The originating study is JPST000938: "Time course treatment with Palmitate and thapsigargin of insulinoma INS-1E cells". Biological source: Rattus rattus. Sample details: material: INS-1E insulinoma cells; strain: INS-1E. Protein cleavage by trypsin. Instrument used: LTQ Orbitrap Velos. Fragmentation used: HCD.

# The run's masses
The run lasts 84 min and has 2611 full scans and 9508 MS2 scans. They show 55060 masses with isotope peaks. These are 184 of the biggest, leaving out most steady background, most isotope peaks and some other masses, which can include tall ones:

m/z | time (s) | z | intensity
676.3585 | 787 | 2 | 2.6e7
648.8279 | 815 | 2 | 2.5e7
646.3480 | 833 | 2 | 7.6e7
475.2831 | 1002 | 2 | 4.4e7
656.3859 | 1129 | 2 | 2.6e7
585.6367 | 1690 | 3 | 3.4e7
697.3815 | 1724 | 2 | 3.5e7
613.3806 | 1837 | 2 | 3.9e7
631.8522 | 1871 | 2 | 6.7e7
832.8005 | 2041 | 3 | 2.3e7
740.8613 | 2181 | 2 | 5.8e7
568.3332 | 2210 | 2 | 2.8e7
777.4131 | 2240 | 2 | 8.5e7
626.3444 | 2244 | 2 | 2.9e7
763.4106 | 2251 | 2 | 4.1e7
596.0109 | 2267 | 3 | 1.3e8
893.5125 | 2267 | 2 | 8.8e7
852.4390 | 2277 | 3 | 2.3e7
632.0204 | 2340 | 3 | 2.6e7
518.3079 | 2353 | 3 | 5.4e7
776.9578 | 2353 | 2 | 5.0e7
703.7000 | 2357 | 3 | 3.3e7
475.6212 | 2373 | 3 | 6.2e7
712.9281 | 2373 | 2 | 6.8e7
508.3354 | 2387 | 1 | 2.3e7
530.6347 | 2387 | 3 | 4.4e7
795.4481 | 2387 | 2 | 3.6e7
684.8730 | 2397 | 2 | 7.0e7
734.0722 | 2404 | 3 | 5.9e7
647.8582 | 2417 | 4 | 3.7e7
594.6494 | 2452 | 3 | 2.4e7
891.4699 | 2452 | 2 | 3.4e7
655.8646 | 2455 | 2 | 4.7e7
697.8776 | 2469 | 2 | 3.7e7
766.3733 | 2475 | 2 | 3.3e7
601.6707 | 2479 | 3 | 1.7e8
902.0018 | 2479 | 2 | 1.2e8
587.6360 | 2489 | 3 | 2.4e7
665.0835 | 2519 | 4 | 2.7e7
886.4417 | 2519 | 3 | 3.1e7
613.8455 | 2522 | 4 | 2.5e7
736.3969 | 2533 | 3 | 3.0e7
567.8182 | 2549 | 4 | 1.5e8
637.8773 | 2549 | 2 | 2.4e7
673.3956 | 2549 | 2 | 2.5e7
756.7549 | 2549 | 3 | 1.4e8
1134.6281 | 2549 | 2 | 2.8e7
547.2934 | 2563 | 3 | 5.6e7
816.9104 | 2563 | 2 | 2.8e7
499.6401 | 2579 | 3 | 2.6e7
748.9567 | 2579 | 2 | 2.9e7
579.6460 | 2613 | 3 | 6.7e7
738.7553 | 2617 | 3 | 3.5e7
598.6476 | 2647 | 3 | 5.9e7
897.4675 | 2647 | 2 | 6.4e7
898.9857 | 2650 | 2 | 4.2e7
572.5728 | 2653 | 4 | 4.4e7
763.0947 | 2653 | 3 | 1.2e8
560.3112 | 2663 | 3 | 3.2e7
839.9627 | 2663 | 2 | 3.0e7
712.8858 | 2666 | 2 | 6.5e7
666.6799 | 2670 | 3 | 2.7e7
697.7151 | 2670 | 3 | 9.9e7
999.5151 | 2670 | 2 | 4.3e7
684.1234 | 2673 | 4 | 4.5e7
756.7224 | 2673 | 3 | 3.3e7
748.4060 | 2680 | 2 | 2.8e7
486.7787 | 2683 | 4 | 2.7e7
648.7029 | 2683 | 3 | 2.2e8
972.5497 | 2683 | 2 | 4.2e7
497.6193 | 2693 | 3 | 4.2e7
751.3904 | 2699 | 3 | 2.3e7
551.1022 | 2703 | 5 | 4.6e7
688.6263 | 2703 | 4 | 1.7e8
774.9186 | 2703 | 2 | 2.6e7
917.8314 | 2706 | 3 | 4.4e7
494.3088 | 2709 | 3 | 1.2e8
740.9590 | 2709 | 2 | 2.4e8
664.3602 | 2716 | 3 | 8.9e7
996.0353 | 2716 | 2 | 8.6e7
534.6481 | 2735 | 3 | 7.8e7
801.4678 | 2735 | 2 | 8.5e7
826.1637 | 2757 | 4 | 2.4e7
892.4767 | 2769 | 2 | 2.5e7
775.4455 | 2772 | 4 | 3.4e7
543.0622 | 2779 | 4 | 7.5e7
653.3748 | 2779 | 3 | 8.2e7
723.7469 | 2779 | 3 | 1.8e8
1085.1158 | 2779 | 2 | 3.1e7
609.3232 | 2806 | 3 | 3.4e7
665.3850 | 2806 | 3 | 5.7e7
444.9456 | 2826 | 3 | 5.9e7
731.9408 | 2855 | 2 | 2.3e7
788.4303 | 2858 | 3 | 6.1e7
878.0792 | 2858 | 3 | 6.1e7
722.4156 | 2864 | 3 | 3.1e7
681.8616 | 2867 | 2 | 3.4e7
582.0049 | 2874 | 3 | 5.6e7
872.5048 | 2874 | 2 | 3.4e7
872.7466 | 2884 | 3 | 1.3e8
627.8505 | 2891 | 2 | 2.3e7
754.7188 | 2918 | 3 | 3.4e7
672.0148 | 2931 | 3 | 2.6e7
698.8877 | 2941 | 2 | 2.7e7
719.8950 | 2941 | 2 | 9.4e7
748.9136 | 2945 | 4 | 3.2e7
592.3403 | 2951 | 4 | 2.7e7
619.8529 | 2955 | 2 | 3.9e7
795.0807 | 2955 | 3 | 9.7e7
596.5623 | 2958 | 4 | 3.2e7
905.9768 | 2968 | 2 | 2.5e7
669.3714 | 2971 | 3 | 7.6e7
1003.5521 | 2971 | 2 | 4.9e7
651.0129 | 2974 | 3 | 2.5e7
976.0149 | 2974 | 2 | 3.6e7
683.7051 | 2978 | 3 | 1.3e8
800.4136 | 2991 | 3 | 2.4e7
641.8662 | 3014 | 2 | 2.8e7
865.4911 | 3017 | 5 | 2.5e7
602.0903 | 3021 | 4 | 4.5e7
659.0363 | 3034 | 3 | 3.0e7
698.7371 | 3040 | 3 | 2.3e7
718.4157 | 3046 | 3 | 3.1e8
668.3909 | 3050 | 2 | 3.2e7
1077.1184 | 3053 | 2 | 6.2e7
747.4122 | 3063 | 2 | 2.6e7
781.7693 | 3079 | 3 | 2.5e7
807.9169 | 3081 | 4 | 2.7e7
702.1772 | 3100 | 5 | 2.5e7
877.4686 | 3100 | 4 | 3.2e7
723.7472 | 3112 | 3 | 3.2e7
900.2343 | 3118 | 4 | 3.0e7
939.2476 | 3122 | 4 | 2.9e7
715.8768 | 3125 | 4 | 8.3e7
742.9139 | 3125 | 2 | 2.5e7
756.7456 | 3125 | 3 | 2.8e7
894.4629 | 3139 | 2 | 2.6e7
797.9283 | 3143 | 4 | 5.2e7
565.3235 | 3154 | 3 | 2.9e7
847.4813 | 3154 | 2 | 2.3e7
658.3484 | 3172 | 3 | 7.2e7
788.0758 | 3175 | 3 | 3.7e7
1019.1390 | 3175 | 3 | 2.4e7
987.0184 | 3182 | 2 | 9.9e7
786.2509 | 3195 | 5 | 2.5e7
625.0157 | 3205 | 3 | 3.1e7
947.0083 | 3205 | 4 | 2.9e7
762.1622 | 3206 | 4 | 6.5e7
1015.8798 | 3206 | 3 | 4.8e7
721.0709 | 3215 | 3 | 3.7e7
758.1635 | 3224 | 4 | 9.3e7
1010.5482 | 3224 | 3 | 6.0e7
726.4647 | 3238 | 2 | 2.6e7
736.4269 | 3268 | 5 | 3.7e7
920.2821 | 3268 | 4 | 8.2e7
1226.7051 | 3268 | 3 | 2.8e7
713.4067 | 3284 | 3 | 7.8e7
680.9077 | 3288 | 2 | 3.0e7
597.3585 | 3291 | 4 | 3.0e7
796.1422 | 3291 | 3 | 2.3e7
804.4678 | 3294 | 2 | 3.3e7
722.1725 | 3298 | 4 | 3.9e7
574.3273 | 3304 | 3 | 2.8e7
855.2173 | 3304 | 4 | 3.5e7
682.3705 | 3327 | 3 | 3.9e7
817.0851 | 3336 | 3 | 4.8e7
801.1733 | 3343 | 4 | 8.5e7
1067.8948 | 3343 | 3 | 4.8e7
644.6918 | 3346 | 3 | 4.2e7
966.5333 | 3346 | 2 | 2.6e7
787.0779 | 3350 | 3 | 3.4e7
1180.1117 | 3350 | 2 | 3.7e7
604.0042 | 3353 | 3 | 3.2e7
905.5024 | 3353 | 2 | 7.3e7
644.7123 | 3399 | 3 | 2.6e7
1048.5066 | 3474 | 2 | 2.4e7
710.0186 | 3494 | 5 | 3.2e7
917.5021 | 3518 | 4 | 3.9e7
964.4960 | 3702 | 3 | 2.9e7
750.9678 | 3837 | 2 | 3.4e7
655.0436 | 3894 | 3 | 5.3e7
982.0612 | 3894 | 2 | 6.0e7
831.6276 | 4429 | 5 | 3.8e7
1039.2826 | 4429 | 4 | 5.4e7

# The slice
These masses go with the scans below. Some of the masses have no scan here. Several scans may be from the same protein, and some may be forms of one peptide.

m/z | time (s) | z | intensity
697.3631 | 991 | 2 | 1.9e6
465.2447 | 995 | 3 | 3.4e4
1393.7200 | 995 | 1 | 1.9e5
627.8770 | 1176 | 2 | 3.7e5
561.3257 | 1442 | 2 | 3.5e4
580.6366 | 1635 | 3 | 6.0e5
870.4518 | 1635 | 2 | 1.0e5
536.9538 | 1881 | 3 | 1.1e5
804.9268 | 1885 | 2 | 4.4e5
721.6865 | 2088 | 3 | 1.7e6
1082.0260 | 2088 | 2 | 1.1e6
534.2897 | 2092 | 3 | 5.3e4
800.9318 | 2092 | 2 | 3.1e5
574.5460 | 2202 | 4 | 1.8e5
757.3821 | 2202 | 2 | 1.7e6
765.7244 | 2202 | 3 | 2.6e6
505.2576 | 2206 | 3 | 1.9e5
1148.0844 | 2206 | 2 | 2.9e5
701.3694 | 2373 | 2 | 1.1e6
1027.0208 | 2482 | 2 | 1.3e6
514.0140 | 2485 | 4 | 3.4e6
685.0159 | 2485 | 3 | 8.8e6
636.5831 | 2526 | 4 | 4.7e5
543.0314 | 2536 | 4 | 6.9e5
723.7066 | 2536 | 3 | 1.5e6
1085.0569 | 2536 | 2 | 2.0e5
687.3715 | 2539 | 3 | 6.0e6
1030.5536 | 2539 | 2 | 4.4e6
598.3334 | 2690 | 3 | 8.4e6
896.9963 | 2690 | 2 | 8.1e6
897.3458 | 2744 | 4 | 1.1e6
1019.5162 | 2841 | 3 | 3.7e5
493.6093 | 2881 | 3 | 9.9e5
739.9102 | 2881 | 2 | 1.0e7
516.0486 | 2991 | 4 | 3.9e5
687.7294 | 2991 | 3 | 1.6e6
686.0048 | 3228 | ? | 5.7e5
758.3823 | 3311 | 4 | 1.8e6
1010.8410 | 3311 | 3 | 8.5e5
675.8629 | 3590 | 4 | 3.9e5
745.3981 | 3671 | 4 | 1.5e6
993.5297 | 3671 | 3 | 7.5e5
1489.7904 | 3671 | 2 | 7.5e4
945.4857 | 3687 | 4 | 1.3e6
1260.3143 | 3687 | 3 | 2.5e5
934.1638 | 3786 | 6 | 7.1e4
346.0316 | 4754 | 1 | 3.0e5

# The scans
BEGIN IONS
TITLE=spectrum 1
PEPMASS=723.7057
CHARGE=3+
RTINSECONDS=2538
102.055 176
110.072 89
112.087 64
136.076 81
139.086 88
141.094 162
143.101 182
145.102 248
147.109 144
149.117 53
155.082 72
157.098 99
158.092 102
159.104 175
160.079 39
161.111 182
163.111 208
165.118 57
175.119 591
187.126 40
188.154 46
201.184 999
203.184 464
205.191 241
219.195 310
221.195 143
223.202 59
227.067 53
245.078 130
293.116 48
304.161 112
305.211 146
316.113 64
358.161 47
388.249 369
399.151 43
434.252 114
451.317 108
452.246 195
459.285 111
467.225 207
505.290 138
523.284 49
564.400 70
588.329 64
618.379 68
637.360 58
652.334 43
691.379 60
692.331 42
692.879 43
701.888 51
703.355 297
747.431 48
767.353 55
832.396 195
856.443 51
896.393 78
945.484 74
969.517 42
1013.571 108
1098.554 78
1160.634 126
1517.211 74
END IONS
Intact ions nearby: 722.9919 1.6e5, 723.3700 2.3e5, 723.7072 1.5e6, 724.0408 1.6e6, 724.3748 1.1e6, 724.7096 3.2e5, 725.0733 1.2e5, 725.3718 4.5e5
Best hit: (itraq8)-M(ox)AEDELFNK(itraq8)YER
Match confidence: 99%
From: Nuclear pore complex protein Nup107 (Nup107, P52590, Rattus norvegicus)
What each peak is: imm. E at 102.055, imm. R-NH3 at 112.087, imm. Y at 136.076, y1-NH3 at 158.092, y1 at 175.119, y2 at 304.161, whole tag at 305.211, AED internal at 316.113, DEL internal at 358.161, b1 at 452.246, b2-CH4SO at 459.285, y3 at 467.225, b2 at 523.284, b3-CH4SO at 588.329, y7++ at 637.360, b3 at 652.334, y8-H2O++ at 692.879, y8++ at 701.888, b4-CH4SO at 703.355, b4 at 767.353, b5-CH4SO at 832.396, b5 at 896.393, b6-CH4SO at 945.484, y5 at 1013.571, y6 at 1160.634

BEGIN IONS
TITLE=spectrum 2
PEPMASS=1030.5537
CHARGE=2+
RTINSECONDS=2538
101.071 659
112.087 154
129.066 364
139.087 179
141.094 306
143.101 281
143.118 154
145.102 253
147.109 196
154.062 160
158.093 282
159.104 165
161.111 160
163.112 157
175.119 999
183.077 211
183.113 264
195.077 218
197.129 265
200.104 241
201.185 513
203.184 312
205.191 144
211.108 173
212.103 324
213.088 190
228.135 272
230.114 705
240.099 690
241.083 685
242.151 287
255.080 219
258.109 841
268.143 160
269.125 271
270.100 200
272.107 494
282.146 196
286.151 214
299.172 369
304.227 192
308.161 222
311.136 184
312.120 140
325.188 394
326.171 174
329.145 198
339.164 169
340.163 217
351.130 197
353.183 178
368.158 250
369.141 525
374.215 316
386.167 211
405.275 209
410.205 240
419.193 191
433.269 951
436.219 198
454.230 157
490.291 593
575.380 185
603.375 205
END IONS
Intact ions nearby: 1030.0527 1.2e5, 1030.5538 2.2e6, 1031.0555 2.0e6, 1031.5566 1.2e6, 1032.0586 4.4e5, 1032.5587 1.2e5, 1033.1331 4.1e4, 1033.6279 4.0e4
Best hit: (itraq8)-QGLQEQLTQVQEAQR
Match confidence: 90%
From: non-specific serine/threonine protein kinase (Cdc42bpg, D3Z837, Rattus norvegicus)
What each peak is: imm. Q at 101.071, imm. R-NH3 at 112.087, y1-NH3 at 158.093, y1 at 175.119, y2-NH3 at 286.151, GLQ internal at 299.172, QEA-H2O internal at 311.136, QEA internal at 329.145, QEQ-H2O internal at 368.158, y3 at 374.215, QEQ internal at 386.167, a1 at 405.275, b1 at 433.269, b2 at 490.291, a3 at 575.380, b3 at 603.375

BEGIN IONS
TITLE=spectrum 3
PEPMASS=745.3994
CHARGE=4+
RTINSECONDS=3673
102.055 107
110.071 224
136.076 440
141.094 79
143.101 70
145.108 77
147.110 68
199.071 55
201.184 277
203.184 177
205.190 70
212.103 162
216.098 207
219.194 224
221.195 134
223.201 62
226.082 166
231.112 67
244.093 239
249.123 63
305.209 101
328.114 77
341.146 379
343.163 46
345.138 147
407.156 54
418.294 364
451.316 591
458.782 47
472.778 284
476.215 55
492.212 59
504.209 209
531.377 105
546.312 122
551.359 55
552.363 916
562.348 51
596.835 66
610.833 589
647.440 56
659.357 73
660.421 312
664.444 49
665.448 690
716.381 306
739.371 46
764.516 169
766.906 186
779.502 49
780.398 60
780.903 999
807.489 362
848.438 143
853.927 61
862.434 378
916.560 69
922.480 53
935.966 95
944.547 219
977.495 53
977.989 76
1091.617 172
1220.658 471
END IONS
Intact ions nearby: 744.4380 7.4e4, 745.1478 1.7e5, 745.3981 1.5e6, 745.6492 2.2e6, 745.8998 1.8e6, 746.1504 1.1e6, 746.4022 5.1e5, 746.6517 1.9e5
Best hit: (itraq8)-ILEFHFEPNEYFTNEVLTK(itraq8)
Match confidence: 99%
From: Nucleosome assembly protein 1-like 1 (Nap1l1, G3V6H9, Rattus norvegicus)
What each peak is: imm. E at 102.055, imm. H at 110.071, imm. Y at 136.076, PN internal at 212.103, TN internal at 216.098, NE-H2O internal at 226.082, FT-H2O internal at 231.112, NE internal at 244.093, FT internal at 249.123, whole tag at 305.209, EPN internal at 341.146, NEV internal at 343.163, TNE internal at 345.138, NEY internal at 407.156, b1 at 418.294, y1 at 451.316, b5++ at 472.778, FTNE internal at 492.212, PNEY internal at 504.209, b2 at 531.377, b6++ at 546.312, y2 at 552.363, b7++ at 610.833, y3-H2O at 647.440, b8++ at 659.357, b3 at 660.421, y3 at 665.448, b9++ at 716.381, y4 at 764.516, a4 at 779.502, b10++ at 780.903, b4 at 807.489, b11-NH3++ at 853.927, b11++ at 862.434, a5 at 916.560, b12++ at 935.966, b5 at 944.547, b6 at 1091.617, b7 at 1220.658

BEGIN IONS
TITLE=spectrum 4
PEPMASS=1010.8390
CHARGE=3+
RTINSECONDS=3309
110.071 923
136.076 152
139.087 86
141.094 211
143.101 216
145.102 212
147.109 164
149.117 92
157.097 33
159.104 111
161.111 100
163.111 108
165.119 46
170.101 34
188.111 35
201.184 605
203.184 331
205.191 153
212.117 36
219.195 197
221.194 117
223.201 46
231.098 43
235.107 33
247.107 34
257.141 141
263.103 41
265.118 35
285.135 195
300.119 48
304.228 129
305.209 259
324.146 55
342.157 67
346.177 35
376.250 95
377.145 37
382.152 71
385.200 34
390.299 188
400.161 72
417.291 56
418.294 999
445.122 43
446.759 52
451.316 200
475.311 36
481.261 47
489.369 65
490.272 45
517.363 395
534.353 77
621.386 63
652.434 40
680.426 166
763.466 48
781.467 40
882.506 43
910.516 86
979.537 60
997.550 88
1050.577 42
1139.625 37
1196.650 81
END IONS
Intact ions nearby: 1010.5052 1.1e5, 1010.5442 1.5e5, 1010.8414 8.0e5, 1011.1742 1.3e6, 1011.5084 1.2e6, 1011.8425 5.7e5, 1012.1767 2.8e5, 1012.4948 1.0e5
Best hit: (itraq8)-IVYTESAAGFHFDNLDFNSM(ox)K(itraq8)
Match confidence: 90%
From: Protein mono-ADP-ribosyltransferase PARP12 (Parp12, A6IET7, Rattus norvegicus)
What each peak is: imm. H at 110.071, imm. Y at 136.076, TE internal at 231.098, FD-CO internal at 235.107, YT-H2O internal at 247.107, FH-CO internal at 257.141, FD internal at 263.103, YT internal at 265.118, FH internal at 285.135, whole tag at 305.209, GFH internal at 342.157, FDN internal at 377.145, a1 at 390.299, HFD internal at 400.161, b1 at 418.294, y1 at 451.316, a2 at 489.369, b2 at 517.363, y2-CH4SO at 534.353, y3-CH4SO at 621.386, a3 at 652.434, b3 at 680.426, b4-H2O at 763.466, b4 at 781.467, y5-CH4SO at 882.506, b5 at 910.516, b6-H2O at 979.537, b6 at 997.550, b7-H2O at 1050.577, b8 at 1139.625, b9 at 1196.650

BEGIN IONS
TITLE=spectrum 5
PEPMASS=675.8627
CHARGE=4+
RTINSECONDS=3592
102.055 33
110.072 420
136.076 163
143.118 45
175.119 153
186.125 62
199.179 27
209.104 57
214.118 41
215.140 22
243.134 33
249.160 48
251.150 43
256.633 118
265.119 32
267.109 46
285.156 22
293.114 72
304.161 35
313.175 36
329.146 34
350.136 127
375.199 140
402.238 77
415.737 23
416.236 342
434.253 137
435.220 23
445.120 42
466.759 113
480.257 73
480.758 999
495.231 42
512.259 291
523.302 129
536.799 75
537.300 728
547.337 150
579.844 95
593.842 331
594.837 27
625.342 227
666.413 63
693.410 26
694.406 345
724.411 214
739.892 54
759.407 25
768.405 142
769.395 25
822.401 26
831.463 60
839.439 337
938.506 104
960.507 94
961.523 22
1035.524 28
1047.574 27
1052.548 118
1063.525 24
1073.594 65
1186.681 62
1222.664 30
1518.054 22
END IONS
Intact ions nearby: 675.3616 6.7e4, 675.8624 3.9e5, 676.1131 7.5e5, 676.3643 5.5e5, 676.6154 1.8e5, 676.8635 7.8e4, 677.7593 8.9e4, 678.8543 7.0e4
Best hit: (itraq8)-ELFHELIYEGINVDVIHAER
Match confidence: 99%
From: Probable ATP-dependent RNA helicase DDX52 (A1EC68, Rattus norvegicus)
What each peak is: imm. E at 102.055, imm. H at 110.072, imm. Y at 136.076, y1 at 175.119, NV-CO internal at 186.125, HA internal at 209.104, NV internal at 214.118, EL-CO internal at 215.140, EL internal at 243.134, IH internal at 251.150, y4++ at 256.633, YE-CO internal at 265.119, HE internal at 267.109, GIN internal at 285.156, YE internal at 293.114, y2 at 304.161, y5++ at 313.175, NVD internal at 329.146, YEG internal at 350.136, y3 at 375.199, b4++ at 416.236, b1 at 434.253, b5++ at 480.758, y4-NH3 at 495.231, y4 at 512.259, b6++ at 537.300, b2 at 547.337, b7++ at 593.842, y5 at 625.342, a3 at 666.413, b3 at 694.406, y6 at 724.411, b9++ at 739.892, b10-H2O++ at 759.407, b10++ at 768.405, y7-NH3 at 822.401, b4 at 831.463, y7 at 839.439, y8 at 938.506, b5 at 960.507, b5 isotope at 961.523, y9-NH3 at 1035.524, y9 at 1052.548, b6 at 1073.594, b7 at 1186.681, y11 at 1222.664

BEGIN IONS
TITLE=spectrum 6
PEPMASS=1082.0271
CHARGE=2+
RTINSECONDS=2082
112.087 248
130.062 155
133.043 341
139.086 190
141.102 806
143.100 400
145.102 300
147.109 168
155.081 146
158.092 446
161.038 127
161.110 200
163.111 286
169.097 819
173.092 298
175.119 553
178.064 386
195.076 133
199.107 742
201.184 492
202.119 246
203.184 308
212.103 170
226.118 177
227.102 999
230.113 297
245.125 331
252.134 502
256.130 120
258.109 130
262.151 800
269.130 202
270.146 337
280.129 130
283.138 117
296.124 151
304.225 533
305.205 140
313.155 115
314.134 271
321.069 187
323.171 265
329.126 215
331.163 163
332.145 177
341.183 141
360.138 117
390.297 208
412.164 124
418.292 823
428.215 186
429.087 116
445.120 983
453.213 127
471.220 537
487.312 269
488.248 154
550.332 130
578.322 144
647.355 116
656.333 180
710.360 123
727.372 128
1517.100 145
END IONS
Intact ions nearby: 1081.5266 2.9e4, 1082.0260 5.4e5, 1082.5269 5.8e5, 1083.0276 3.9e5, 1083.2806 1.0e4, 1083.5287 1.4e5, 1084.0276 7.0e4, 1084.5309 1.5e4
Best hit: (itraq8)-LC(cam)C(cam)PATATQEAPAPESR
Match confidence: 90%
From: Zinc finger protein 428 (Zfp428, D4A7Q6, Rattus norvegicus)
What each peak is: imm. R-NH3 at 112.087, imm. C(cam) at 133.043, y1-NH3 at 158.092, y1 at 175.119, y2-NH3 at 245.125, PAT-H2O internal at 252.134, y2 at 262.151, PAT internal at 270.146, PES-H2O internal at 296.124, PES internal at 314.134, C(cam)PA internal at 329.126, PATA internal at 341.183, a1 at 390.297, b1 at 418.292, y4-NH3 at 471.220, y4 at 488.248, a2 at 550.332, b2 at 578.322, y6 at 656.333, a3 at 710.360, y7 at 727.372

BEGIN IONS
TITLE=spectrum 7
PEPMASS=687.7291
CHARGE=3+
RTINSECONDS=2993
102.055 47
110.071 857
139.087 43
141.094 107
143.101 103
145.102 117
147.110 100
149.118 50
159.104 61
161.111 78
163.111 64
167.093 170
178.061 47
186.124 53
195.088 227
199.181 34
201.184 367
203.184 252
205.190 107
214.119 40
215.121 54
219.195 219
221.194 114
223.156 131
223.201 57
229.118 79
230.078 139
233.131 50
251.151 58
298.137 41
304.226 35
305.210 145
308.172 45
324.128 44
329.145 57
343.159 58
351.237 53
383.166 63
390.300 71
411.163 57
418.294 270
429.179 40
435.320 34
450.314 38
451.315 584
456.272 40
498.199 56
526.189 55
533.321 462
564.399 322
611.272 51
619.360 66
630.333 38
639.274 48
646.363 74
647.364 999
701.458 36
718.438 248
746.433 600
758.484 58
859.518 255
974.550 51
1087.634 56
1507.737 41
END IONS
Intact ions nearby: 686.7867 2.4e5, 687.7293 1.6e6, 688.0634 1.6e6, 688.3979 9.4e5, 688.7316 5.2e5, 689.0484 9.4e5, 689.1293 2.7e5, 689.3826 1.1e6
Best hit: (itraq8)-LDNVLLDSEGHIK(itraq8)
Match confidence: 99%
From: Protein kinase C iota type (Prkci, F1M7Y5, Rattus norvegicus)
What each peak is: imm. E at 102.055, imm. H at 110.071, GH-CO internal at 167.093, NV-CO internal at 186.124, GH internal at 195.088, NV internal at 214.119, HI-CO internal at 223.156, LD internal at 229.118, DN internal at 230.078, HI internal at 251.151, whole tag at 305.210, GHI internal at 308.172, EGH internal at 324.128, DNV internal at 329.145, y3++ at 351.237, a1 at 390.300, SEGH internal at 411.163, b1 at 418.294, y1 at 451.315, b2 at 533.321, y2 at 564.399, a3 at 619.360, b3-NH3 at 630.333, b3 at 647.364, y3 at 701.458, a4 at 718.438, b4 at 746.433, y4 at 758.484, b5 at 859.518, y6 at 974.550, b7 at 1087.634

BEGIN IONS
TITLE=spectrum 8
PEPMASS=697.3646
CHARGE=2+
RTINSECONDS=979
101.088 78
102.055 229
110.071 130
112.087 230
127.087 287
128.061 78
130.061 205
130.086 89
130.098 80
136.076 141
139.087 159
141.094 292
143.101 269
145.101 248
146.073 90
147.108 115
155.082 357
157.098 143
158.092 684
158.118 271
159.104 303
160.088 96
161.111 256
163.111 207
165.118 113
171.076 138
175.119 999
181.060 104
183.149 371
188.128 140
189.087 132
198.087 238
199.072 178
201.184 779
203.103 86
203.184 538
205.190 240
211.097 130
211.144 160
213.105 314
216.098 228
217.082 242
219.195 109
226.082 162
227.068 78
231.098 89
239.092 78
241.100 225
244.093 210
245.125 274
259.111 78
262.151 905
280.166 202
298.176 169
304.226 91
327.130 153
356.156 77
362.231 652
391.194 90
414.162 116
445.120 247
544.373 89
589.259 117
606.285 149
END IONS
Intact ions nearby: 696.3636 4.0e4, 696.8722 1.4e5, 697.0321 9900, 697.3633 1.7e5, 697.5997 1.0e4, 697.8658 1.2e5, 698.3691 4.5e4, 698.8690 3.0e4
Best hit: (itraq8)-GPLSENTESR
Match confidence: 99%
From: Small ribosomal subunit protein uS9m (Mrps9, A6INQ7, Rattus norvegicus)
What each peak is: imm. E at 102.055, imm. R-NH3 at 112.087, y1-NH3 at 158.092, y1 at 175.119, y2-NH3 at 245.125, y2 at 262.151, PLS-H2O internal at 280.166, PLS internal at 298.176, b1 at 362.231, y3 at 391.194, a3 at 544.373, y5-NH3 at 589.259, y5 at 606.285

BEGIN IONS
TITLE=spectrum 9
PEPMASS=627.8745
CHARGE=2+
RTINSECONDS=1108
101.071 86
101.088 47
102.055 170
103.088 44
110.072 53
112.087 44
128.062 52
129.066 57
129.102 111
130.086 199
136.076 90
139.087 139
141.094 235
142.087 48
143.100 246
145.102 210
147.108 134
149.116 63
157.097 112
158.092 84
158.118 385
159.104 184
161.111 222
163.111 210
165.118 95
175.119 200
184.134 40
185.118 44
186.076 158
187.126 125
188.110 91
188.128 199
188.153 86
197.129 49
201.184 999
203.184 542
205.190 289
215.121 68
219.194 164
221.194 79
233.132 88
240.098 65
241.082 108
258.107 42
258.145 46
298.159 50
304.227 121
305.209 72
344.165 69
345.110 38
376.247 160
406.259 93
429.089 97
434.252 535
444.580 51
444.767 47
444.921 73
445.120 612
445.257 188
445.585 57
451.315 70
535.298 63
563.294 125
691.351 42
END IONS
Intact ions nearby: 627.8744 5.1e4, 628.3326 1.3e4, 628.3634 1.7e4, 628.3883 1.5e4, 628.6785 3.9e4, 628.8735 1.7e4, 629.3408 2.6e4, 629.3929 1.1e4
Best hit: (ac)-MIFLGSIK(itraq8)
Match confidence: 55%
From: Isoform 2 of Sodium channel and clathrin linker 1 (Sclt1, Q8CJ99-2, Rattus norvegicus), if the peptide is right
What each peak is: whole tag at 305.209, y1 at 451.315, b6 at 691.351

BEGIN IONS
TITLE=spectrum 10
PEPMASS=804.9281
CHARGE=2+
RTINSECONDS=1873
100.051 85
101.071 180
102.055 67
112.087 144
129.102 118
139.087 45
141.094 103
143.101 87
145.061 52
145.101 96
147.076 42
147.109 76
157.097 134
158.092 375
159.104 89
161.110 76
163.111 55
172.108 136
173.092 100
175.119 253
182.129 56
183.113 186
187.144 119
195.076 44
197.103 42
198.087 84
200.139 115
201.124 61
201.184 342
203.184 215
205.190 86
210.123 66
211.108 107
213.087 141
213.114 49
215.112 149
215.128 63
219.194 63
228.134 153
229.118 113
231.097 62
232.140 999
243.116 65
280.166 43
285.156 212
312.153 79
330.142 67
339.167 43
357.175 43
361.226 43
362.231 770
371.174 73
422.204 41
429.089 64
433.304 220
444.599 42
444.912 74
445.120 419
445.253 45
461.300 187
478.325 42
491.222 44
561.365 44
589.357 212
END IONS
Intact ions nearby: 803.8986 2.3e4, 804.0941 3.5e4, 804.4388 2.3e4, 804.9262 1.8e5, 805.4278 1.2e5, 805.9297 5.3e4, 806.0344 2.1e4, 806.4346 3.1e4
Best hit: (itraq8)-GVQVETISSGDGR
Match confidence: 99%
From: Peptidyl-prolyl cis-trans isomerase FKBP1A (Fkbp1a, Q62658, Rattus norvegicus)
What each peak is: imm. Q at 101.071, imm. E at 102.055, imm. R-NH3 at 112.087, y1-NH3 at 158.092, y1 at 175.119, y2-NH3 at 215.112, y2 at 232.140, y3-NH3 at 330.142, QVE-H2O internal at 339.167, QVE internal at 357.175, b1 at 362.231, a2 at 433.304, b2 at 461.300, y5 at 491.222, a3 at 561.365, b3 at 589.357

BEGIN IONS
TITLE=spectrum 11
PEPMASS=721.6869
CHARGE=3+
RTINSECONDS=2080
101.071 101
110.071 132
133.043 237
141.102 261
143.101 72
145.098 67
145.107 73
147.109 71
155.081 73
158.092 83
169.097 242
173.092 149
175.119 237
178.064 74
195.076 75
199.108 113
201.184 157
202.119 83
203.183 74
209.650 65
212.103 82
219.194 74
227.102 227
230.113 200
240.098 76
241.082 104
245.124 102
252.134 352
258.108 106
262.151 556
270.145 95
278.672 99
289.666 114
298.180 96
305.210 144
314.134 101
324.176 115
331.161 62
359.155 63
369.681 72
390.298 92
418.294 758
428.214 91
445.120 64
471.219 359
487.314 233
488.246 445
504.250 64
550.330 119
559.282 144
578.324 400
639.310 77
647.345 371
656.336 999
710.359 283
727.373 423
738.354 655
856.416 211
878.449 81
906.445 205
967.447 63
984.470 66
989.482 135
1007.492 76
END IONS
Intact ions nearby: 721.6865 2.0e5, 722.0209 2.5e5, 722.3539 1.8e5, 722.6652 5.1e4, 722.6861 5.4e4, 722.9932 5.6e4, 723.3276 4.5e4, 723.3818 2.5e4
The same neutral mass as scan 6, in a different charge state and at about the same time. Shared peaks include that scan's b1, b2, y1, y2, y4, y6 and y7.
Best hit: (itraq8)-LC(cam)C(cam)PATATQEAPAPESR
Match confidence: 99%
From: Zinc finger protein 428 (Zfp428, D4A7Q6, Rattus norvegicus)
What each peak is: imm. Q at 101.071, imm. C(cam) at 133.043, PA-CO internal at 141.102, AT-CO internal at 145.098, AT-H2O internal at 155.081, y1-NH3 at 158.092, PA internal at 169.097, AT internal at 173.092, y1 at 175.119, PE-CO internal at 199.108, TQ-CO internal at 202.119, TQ-H2O internal at 212.103, PE internal at 227.102, TQ internal at 230.113, QE-H2O internal at 240.098, y2-NH3 at 245.124, PAT-H2O internal at 252.134, QE internal at 258.108, y2 at 262.151, PAT internal at 270.145, whole tag at 305.210, PES internal at 314.134, TQE internal at 359.155, a1 at 390.298, b1 at 418.294, y4-NH3 at 471.219, y4 at 488.246, a2 at 550.330, y5 at 559.282, b2 at 578.324, y6-NH3 at 639.310, y6 at 656.336, a3 at 710.359, y7 at 727.373, b3 at 738.354, y8 at 856.416, a5 at 878.449, b5 at 906.445, y9-NH3 at 967.447, y9 at 984.470, b6-H2O at 989.482, b6 at 1007.492

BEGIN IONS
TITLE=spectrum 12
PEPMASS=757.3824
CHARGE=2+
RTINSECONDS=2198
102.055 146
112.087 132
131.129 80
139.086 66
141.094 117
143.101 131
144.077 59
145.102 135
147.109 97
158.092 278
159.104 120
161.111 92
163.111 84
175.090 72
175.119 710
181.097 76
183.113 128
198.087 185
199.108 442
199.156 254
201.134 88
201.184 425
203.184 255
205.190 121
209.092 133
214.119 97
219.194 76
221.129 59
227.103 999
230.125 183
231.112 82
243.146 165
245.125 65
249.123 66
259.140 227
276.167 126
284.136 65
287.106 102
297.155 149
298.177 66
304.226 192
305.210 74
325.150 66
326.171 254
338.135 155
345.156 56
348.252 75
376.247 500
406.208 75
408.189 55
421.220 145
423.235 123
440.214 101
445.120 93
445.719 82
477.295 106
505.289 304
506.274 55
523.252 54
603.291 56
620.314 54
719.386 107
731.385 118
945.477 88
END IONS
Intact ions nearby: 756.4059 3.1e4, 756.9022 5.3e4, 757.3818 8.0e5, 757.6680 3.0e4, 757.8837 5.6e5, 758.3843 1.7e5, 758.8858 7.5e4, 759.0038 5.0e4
Best hit: (itraq8)-AEPEVNM(ox)FTR
Match confidence: 99%
From: Crystallin beta-gamma domain containing 3 (Crybg3, M0RDY6, Rattus norvegicus)
What each peak is: imm. E at 102.055, imm. R-NH3 at 112.087, y1-NH3 at 158.092, y1 at 175.119, y2-NH3 at 259.140, y2 at 276.167, whole tag at 305.210, PEV internal at 326.171, a1 at 348.252, b1 at 376.247, y3-NH3 at 406.208, y3 at 423.235, PEVN internal at 440.214, a2 at 477.295, b2 at 505.289, y4-CH4SO at 506.274, y5-CH4SO at 620.314, y6-CH4SO at 719.386, b4 at 731.385, y8-CH4SO at 945.477

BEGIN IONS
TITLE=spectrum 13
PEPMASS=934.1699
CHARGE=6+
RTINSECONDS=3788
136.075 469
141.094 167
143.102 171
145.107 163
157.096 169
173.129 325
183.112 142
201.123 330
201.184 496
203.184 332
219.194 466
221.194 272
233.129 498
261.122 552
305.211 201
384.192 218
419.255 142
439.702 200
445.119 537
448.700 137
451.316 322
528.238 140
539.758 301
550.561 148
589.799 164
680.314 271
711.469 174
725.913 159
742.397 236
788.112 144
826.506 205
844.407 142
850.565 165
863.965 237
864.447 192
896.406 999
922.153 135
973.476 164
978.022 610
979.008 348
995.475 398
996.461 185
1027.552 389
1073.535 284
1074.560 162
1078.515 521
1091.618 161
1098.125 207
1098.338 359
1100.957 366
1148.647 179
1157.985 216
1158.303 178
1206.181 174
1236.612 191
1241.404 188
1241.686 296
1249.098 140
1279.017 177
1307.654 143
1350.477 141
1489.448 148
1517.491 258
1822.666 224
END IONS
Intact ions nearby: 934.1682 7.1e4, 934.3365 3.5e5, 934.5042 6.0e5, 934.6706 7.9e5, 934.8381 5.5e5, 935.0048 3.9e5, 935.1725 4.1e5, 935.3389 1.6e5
Best hit: no confident match

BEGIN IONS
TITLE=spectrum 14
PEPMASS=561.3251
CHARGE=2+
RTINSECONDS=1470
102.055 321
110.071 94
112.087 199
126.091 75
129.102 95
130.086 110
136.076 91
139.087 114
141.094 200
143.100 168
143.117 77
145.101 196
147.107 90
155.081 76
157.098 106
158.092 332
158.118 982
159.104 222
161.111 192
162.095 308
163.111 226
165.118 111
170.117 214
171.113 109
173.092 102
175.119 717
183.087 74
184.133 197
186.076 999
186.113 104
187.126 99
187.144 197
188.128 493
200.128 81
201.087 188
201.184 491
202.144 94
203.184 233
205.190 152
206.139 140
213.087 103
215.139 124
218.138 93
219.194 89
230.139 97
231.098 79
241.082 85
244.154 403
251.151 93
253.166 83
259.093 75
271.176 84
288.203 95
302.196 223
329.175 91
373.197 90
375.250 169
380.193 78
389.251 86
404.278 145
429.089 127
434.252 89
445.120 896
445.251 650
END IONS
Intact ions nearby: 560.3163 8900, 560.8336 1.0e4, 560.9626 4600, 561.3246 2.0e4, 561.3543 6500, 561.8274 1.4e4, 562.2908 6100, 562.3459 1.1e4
Best hit: (itraq8)-VAEETIR
Match confidence: 85%
From: M-phase phosphoprotein 8 (Mphosph8, Q7TP67, Rattus norvegicus)
What each peak is: imm. E at 102.055, imm. R-NH3 at 112.087, y1-NH3 at 158.092, y1 at 175.119, y2-NH3 at 271.176, y2 at 288.203, y3 at 389.251, b1 at 404.278

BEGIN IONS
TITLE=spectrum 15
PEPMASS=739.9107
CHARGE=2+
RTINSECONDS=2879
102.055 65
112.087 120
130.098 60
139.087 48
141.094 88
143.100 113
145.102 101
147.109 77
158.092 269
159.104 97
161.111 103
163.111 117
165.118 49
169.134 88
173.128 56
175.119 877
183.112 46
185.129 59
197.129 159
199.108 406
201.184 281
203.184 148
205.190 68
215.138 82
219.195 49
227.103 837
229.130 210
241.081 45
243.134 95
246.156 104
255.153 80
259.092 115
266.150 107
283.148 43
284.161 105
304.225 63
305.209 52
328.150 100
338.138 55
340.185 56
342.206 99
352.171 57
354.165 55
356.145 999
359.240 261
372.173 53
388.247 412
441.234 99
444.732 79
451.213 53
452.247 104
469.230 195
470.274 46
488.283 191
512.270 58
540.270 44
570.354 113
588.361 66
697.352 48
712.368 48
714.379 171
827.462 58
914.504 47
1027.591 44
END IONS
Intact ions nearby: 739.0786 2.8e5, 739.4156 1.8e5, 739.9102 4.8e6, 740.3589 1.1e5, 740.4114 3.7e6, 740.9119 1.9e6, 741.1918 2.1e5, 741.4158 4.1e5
Best hit: (itraq8)-M(ox)LSLPEELAR
Match confidence: 99%
From: [Pyruvate dehydrogenase [acetyl-transferring]]-phosphatase 1, mitochondrial (Pdp1, O88483, Rattus norvegicus)
What each peak is: imm. E at 102.055, imm. R-NH3 at 112.087, y1-NH3 at 158.092, y1 at 175.119, y2-NH3 at 229.130, y2 at 246.156, whole tag at 305.209, PEE-H2O internal at 338.138, LPE internal at 340.185, EEL-H2O internal at 354.165, PEE internal at 356.145, y3 at 359.240, EEL internal at 372.173, b1 at 452.247, LPEE internal at 469.230, y4-H2O at 470.274, y4 at 488.283, PEELA internal at 540.270, b3-CH4SO at 588.361, y6-NH3 at 697.352, y6 at 714.379, y7 at 827.462

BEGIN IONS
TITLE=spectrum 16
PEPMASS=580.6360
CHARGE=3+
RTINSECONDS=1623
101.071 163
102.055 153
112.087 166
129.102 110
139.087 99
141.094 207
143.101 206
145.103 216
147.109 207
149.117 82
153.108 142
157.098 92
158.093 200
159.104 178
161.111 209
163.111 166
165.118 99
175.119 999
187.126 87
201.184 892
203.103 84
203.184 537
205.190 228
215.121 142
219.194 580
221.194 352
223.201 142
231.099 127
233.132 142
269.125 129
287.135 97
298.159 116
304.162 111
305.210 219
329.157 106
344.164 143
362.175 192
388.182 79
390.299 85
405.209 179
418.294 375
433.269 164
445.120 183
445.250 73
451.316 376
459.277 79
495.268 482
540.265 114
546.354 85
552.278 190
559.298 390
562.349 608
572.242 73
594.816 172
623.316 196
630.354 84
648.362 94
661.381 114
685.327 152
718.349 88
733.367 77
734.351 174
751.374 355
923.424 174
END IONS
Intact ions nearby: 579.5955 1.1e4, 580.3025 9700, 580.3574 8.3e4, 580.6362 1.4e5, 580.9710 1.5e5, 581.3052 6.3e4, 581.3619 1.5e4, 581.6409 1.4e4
Best hit: (itraq8)-IQDRGDQAFTER
Match confidence: 99%
From: non-specific serine/threonine protein kinase (Mapkapk2, Q80ZF4, Rattus norvegicus)
What each peak is: imm. Q at 101.071, imm. E at 102.055, imm. R-NH3 at 112.087, y1-NH3 at 158.093, y1 at 175.119, y2-NH3 at 287.135, y2 at 304.162, whole tag at 305.210, DRG internal at 329.157, y3-NH3 at 388.182, a1 at 390.299, y3 at 405.209, b1 at 418.294, b6++ at 495.268, y9++ at 540.265, b2 at 546.354, y4 at 552.278, b7++ at 559.298, b8++ at 594.816, y5 at 623.316, b3 at 661.381, y6-H2O at 733.367, y6-NH3 at 734.351, y6 at 751.374, y8 at 923.424

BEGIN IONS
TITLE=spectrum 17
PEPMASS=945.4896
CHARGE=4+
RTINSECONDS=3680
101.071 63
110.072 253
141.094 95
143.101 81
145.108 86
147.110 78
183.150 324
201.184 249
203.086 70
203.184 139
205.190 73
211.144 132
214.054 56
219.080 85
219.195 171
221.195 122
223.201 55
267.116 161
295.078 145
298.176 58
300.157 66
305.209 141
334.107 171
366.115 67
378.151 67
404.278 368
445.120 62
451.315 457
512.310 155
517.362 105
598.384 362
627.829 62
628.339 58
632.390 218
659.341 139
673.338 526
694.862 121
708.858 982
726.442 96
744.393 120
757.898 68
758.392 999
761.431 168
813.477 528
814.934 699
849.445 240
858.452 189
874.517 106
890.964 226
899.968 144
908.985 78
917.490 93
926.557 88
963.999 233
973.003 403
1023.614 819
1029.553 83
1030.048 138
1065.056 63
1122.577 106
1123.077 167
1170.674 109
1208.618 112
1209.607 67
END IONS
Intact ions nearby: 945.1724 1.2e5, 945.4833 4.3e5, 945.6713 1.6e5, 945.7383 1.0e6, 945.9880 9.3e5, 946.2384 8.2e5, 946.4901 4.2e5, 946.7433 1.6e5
Best hit: (itraq8)-VIDELSSC(cam)HAVLSTQLADAM(ox)M(ox)FPISQFK(itraq8)
Match confidence: 99%
From: Adaptor protein, phosphotyrosine interacting with PH domain and leucine zipper 1 (Appl1, A0ABK0M7T7, Rattus norvegicus)
What each peak is: imm. Q at 101.071, imm. H at 110.072, PI-CO internal at 183.150, PI internal at 211.144, AM(ox) internal at 219.080, M(ox)M(ox) internal at 295.078, PIS internal at 298.176, LAD internal at 300.157, whole tag at 305.209, DAM(ox) internal at 334.107, AM(ox)M(ox) internal at 366.115, b1 at 404.278, y1 at 451.315, y6++ at 512.310, b2 at 517.362, y2 at 598.384, b3 at 632.390, b9++ at 673.338, b10++ at 708.858, y3 at 726.442, b11++ at 758.392, b4 at 761.431, y4 at 813.477, b12++ at 814.934, b13-H2O++ at 849.445, b13++ at 858.452, b5 at 874.517, b14-H2O++ at 899.968, b14++ at 908.985, y5 at 926.557, b15-H2O++ at 963.999, b15++ at 973.003, y6 at 1023.614, b16++ at 1029.553, b16++ isotope at 1030.048, b17++ at 1065.056, b18++ at 1122.577, b18++ isotope at 1123.077, y7 at 1170.674, b8 at 1208.618, b8 isotope at 1209.607

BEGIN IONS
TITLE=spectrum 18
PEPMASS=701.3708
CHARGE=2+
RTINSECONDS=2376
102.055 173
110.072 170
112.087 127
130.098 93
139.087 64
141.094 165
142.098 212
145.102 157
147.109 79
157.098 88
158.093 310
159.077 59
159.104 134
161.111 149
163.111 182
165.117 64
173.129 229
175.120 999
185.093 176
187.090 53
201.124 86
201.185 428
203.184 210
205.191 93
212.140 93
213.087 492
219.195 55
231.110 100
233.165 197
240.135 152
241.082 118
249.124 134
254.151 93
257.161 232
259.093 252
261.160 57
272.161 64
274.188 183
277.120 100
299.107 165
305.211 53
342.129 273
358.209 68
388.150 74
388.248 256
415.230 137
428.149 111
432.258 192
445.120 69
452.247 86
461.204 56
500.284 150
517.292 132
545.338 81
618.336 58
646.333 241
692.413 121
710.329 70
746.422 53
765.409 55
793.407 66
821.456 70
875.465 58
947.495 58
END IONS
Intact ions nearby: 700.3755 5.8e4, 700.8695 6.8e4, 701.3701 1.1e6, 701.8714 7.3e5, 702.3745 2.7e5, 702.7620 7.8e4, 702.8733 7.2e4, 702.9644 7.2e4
Best hit: (itraq8)-M(ox)EEFIGTVR
Match confidence: 99%
From: Son of sevenless homolog 1 (Drosophila) (Sos1, A6H9Q3, Rattus norvegicus)
What each peak is: imm. E at 102.055, imm. R-NH3 at 112.087, y1-NH3 at 158.093, y1 at 175.120, IGT-H2O internal at 254.151, y2-NH3 at 257.161, IGT internal at 272.161, y2 at 274.188, whole tag at 305.211, y3-NH3 at 358.209, y4-NH3 at 415.230, y4 at 432.258, b1 at 452.247, b2-CH4SO at 517.292, y5 at 545.338, b3-CH4SO at 646.333, y6 at 692.413, b3 at 710.329, b4-CH4SO at 793.407, y7 at 821.456

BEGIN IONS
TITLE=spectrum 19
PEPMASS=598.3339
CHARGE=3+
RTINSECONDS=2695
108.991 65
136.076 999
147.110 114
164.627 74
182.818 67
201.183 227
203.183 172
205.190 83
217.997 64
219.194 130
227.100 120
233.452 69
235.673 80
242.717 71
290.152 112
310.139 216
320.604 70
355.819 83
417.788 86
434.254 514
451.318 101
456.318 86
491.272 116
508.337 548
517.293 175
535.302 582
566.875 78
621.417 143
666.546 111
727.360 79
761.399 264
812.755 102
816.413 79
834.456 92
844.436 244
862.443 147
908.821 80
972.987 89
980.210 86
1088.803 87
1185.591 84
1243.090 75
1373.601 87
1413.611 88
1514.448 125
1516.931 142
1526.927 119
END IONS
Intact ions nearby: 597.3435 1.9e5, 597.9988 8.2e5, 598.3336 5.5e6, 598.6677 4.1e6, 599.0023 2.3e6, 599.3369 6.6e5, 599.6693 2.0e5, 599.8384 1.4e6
Best hit: (itraq8)-ETPETFYIGK(itraq8)
Match confidence: 99%
From: SPT6 homolog, histone chaperone and transcription elongation factor (Supt6h, F1LR36, Rattus norvegicus)
What each peak is: imm. Y at 136.076, PE internal at 227.100, b1 at 434.254, y1 at 451.318, y2 at 508.337, b2-H2O at 517.293, b2 at 535.302, y3 at 621.417, b4 at 761.399, a5 at 834.456, b5-H2O at 844.436, b5 at 862.443

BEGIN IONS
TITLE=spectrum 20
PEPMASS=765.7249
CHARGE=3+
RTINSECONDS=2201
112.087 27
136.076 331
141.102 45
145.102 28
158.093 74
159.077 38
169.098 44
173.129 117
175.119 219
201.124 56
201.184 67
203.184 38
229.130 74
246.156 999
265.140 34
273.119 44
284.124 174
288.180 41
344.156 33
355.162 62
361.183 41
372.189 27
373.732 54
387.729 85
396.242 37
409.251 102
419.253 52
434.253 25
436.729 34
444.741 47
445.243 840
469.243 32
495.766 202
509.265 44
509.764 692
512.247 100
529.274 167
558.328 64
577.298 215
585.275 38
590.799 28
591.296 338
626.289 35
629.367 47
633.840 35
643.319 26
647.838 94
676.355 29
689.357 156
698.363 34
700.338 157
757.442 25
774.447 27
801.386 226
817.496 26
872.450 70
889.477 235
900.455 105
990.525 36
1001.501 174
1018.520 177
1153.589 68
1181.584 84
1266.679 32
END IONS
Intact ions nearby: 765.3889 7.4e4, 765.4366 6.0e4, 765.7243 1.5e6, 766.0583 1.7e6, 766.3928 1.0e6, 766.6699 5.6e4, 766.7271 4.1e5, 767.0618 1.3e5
Best hit: (itraq8)-NRAQDEYLTVTGNPADAR
Match confidence: 99%
From: Crystallin beta-gamma domain containing 3 (Crybg3, M0RDY6, Rattus norvegicus)
What each peak is: imm. R-NH3 at 112.087, imm. Y at 136.076, PA-CO internal at 141.102, y1-NH3 at 158.093, TG internal at 159.077, PA internal at 169.098, TV-CO internal at 173.129, y1 at 175.119, TV internal at 201.124, y2-NH3 at 229.130, y2 at 246.156, y5++ at 265.140, TGN internal at 273.119, PAD internal at 284.124, b2++ at 288.180, y3-NH3 at 344.156, PADA internal at 355.162, y3 at 361.183, VTGN internal at 372.189, b4++ at 387.729, b1 at 419.253, b5-NH3++ at 436.729, b5++ at 445.243, b6++ at 509.764, y5-NH3 at 512.247, y5 at 529.274, b2-NH3 at 558.328, b7++ at 591.296, y6-NH3 at 626.289, b3-NH3 at 629.367, y6 at 643.319, b8++ at 647.838, b9-H2O++ at 689.357, b9++ at 698.363, y7 at 700.338, b4 at 774.447, y8 at 801.386, b5-NH3 at 872.450, b5 at 889.477, y9 at 900.455, a6 at 990.525, y10 at 1001.501, b6 at 1018.520, a7 at 1153.589, b7 at 1181.584

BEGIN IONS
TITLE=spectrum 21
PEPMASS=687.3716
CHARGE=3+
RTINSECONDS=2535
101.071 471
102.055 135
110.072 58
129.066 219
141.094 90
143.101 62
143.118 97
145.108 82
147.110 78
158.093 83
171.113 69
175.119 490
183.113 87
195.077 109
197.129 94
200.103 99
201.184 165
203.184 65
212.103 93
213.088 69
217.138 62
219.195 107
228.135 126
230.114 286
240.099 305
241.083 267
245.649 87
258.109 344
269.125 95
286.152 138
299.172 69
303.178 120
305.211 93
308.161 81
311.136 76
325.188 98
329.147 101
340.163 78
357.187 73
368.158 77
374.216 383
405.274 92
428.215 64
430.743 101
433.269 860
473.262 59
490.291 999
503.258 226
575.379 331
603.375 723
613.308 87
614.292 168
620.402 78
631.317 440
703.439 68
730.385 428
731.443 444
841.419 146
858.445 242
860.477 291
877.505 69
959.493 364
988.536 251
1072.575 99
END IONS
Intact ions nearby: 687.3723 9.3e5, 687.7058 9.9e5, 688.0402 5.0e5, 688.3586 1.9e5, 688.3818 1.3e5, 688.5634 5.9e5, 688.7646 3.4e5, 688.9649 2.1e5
Same neutral mass as scan 2, in a different charge state and at about the same time. Recurring here: scan 2's b1, b2, b3, y1 and y3.
Best hit: (itraq8)-QGLQEQLTQVQEAQR
Match confidence: 99%
From: non-specific serine/threonine protein kinase (Cdc42bpg, D3Z837, Rattus norvegicus)
What each peak is: imm. Q at 101.071, imm. E at 102.055, GL-CO internal at 143.118, y1-NH3 at 158.093, GL internal at 171.113, y1 at 175.119, AQ internal at 200.103, TQ-H2O internal at 212.103, QV internal at 228.135, TQ internal at 230.114, QE-H2O internal at 240.099, QE internal at 258.109, y2-NH3 at 286.152, GLQ internal at 299.172, y2 at 303.178, whole tag at 305.211, QEA-H2O internal at 311.136, QEA internal at 329.147, y3-NH3 at 357.187, y3 at 374.216, a1 at 405.274, GLQE internal at 428.215, b1 at 433.269, b2-NH3 at 473.262, b2 at 490.291, y4 at 503.258, a3 at 575.379, b3 at 603.375, y5-H2O at 613.308, y5-NH3 at 614.292, y5 at 631.317, a4 at 703.439, y6 at 730.385, b4 at 731.443, y7-NH3 at 841.419, y7 at 858.445, b5 at 860.477, y8 at 959.493, b6 at 988.536, y9 at 1072.575

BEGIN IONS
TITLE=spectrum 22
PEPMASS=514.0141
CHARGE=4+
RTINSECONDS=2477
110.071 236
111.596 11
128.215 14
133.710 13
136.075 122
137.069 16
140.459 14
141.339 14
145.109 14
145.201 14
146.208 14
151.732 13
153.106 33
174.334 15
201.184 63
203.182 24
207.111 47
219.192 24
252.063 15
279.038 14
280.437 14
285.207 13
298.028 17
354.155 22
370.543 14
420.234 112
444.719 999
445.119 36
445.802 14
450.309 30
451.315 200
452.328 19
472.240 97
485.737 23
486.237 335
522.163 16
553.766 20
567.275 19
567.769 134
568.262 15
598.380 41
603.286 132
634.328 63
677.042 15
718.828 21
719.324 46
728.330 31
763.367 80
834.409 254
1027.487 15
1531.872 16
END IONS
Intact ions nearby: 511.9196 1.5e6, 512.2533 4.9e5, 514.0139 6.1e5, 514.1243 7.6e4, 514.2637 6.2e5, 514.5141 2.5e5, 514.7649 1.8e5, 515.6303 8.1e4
Best hit: (itraq8)-DVDEAHYAYSFK(itraq8)
Match confidence: 99%
From: SPT6 homolog, histone chaperone and transcription elongation factor (Supt6h, F1LR36, Rattus norvegicus)
What each peak is: imm. H at 110.071, imm. Y at 136.075, b1 at 420.234, y1 at 451.315, b6++ at 486.237, b7++ at 567.769, b7++ isotope at 568.262, y2 at 598.380, b8++ at 603.286, b3 at 634.328, b10-H2O++ at 719.324, b10++ at 728.330, b4 at 763.367, b5 at 834.409

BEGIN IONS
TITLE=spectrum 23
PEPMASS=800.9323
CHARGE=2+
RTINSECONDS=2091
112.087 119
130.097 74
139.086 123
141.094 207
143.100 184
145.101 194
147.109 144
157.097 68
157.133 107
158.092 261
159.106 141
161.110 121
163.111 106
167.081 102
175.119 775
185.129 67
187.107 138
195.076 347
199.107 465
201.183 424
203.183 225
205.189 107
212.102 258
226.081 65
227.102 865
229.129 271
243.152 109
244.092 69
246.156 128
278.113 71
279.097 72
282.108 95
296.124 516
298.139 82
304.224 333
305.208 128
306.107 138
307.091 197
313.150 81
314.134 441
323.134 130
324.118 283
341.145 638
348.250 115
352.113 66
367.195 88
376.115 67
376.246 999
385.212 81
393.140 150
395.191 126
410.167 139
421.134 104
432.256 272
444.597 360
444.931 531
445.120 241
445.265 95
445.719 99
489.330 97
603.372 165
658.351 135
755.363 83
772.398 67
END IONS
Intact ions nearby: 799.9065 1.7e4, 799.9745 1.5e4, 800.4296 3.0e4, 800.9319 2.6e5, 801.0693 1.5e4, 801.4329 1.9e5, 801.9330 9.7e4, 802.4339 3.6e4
Best hit: (itraq8)-AINPENPESVAR
Match confidence: 99%
From: NEDD4 binding protein 2 (N4bp2, A0A8I6A4H4, Rattus norvegicus)
What each peak is: imm. R-NH3 at 112.087, y1-NH3 at 158.092, y1 at 175.119, y2-NH3 at 229.129, y2 at 246.156, PES-H2O internal at 296.124, whole tag at 305.208, PES internal at 314.134, NPE-H2O internal at 323.134, NPE internal at 341.145, a1 at 348.250, b1 at 376.246, y4 at 432.256, b2 at 489.330, b3 at 603.372, y6 at 658.351, y7-NH3 at 755.363, y7 at 772.398

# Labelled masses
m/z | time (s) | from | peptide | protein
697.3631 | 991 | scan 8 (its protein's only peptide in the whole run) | (itraq8)-GPLSENTESR | Mrps9 (rests on one peptide)
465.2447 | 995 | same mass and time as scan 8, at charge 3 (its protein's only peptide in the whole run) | (itraq8)-GPLSENTESR | Mrps9 (rests on one peptide)
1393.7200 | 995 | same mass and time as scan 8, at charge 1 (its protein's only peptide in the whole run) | (itraq8)-GPLSENTESR | Mrps9 (rests on one peptide)
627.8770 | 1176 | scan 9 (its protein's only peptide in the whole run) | (ac)-MIFLGSIK(itraq8) (uncertain) | Sclt1, if the peptide is right (rests on one peptide)
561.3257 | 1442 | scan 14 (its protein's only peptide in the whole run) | (itraq8)-VAEETIR | Mphosph8 (rests on one peptide)
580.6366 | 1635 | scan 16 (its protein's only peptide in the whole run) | (itraq8)-IQDRGDQAFTER | Mapkapk2 (rests on one peptide)
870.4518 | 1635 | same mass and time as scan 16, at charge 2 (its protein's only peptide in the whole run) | (itraq8)-IQDRGDQAFTER | Mapkapk2 (rests on one peptide)
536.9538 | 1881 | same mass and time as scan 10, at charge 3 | (itraq8)-GVQVETISSGDGR | Fkbp1a
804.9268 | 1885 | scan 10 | (itraq8)-GVQVETISSGDGR | Fkbp1a
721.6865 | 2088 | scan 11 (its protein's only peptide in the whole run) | (itraq8)-LC(cam)C(cam)PATATQEAPAPESR | Zfp428 (rests on one peptide)
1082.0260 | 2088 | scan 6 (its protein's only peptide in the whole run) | (itraq8)-LC(cam)C(cam)PATATQEAPAPESR | Zfp428 (rests on one peptide)
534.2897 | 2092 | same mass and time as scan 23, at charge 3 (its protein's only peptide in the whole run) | (itraq8)-AINPENPESVAR | N4bp2 (rests on one peptide)
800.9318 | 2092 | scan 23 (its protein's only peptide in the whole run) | (itraq8)-AINPENPESVAR | N4bp2 (rests on one peptide)
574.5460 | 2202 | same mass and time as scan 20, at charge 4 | (itraq8)-NRAQDEYLTVTGNPADAR | Crybg3
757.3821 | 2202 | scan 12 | (itraq8)-AEPEVNM(ox)FTR | Crybg3
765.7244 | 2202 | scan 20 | (itraq8)-NRAQDEYLTVTGNPADAR | Crybg3
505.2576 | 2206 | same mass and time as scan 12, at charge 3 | (itraq8)-AEPEVNM(ox)FTR | Crybg3
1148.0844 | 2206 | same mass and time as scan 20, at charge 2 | (itraq8)-NRAQDEYLTVTGNPADAR | Crybg3
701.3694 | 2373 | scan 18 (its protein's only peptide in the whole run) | (itraq8)-M(ox)EEFIGTVR | Sos1 (rests on one peptide)
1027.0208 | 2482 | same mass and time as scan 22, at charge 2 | (itraq8)-DVDEAHYAYSFK(itraq8) | Supt6h
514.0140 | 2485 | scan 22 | (itraq8)-DVDEAHYAYSFK(itraq8) | Supt6h
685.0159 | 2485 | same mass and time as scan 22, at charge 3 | (itraq8)-DVDEAHYAYSFK(itraq8) | Supt6h
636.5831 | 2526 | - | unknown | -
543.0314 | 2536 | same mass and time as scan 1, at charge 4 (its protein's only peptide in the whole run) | (itraq8)-M(ox)AEDELFNK(itraq8)YER | Nup107 (rests on one peptide)
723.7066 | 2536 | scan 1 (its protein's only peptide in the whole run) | (itraq8)-M(ox)AEDELFNK(itraq8)YER | Nup107 (rests on one peptide)
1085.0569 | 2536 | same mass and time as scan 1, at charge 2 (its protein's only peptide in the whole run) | (itraq8)-M(ox)AEDELFNK(itraq8)YER | Nup107 (rests on one peptide)
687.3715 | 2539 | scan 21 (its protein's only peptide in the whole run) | (itraq8)-QGLQEQLTQVQEAQR | Cdc42bpg (rests on one peptide)
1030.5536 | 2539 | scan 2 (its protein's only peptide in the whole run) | (itraq8)-QGLQEQLTQVQEAQR | Cdc42bpg (rests on one peptide)
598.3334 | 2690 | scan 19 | (itraq8)-ETPETFYIGK(itraq8) | Supt6h
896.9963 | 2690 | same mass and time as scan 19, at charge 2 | (itraq8)-ETPETFYIGK(itraq8) | Supt6h
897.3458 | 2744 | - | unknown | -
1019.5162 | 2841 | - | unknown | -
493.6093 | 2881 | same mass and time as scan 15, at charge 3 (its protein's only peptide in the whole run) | (itraq8)-M(ox)LSLPEELAR | Pdp1 (rests on one peptide)
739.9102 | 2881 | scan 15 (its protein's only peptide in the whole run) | (itraq8)-M(ox)LSLPEELAR | Pdp1 (rests on one peptide)
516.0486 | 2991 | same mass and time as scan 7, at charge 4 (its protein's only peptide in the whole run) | (itraq8)-LDNVLLDSEGHIK(itraq8) | Prkci (rests on one peptide)
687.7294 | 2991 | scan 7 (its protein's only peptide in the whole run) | (itraq8)-LDNVLLDSEGHIK(itraq8) | Prkci (rests on one peptide)
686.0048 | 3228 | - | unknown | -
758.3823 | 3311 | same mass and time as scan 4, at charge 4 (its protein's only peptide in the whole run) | (itraq8)-IVYTESAAGFHFDNLDFNSM(ox)K(itraq8) | Parp12 (rests on one peptide)
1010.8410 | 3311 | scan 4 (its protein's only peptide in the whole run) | (itraq8)-IVYTESAAGFHFDNLDFNSM(ox)K(itraq8) | Parp12 (rests on one peptide)
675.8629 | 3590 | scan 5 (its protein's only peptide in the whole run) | (itraq8)-ELFHELIYEGINVDVIHAER | Probable ATP-dependent RNA helicase DDX52 (A1EC68) (rests on one peptide)
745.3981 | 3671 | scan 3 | (itraq8)-ILEFHFEPNEYFTNEVLTK(itraq8) | Nap1l1
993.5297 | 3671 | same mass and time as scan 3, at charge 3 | (itraq8)-ILEFHFEPNEYFTNEVLTK(itraq8) | Nap1l1
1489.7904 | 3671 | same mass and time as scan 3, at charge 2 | (itraq8)-ILEFHFEPNEYFTNEVLTK(itraq8) | Nap1l1
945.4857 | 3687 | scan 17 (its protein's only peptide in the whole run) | (itraq8)-VIDELSSC(cam)HAVLSTQLADAM(ox)M(ox)FPISQFK(itraq8) | Appl1 (rests on one peptide)
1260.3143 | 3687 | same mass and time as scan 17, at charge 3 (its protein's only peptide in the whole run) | (itraq8)-VIDELSSC(cam)HAVLSTQLADAM(ox)M(ox)FPISQFK(itraq8) | Appl1 (rests on one peptide)
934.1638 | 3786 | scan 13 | unknown | -
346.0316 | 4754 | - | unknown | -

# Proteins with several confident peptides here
- Scans 12 and 20: 2 peptides of Crystallin beta-gamma domain containing 3 (Crybg3, M0RDY6, Rattus norvegicus). These scans cover residues 1563-1572 and 2826-2843 of its 2952 residues.
- Scans 19 and 22: 2 peptides of SPT6 homolog, histone chaperone and transcription elongation factor (Supt6h, F1LR36, Rattus norvegicus). These scans cover residues 627-638 and 1156-1165 of its 1726 residues.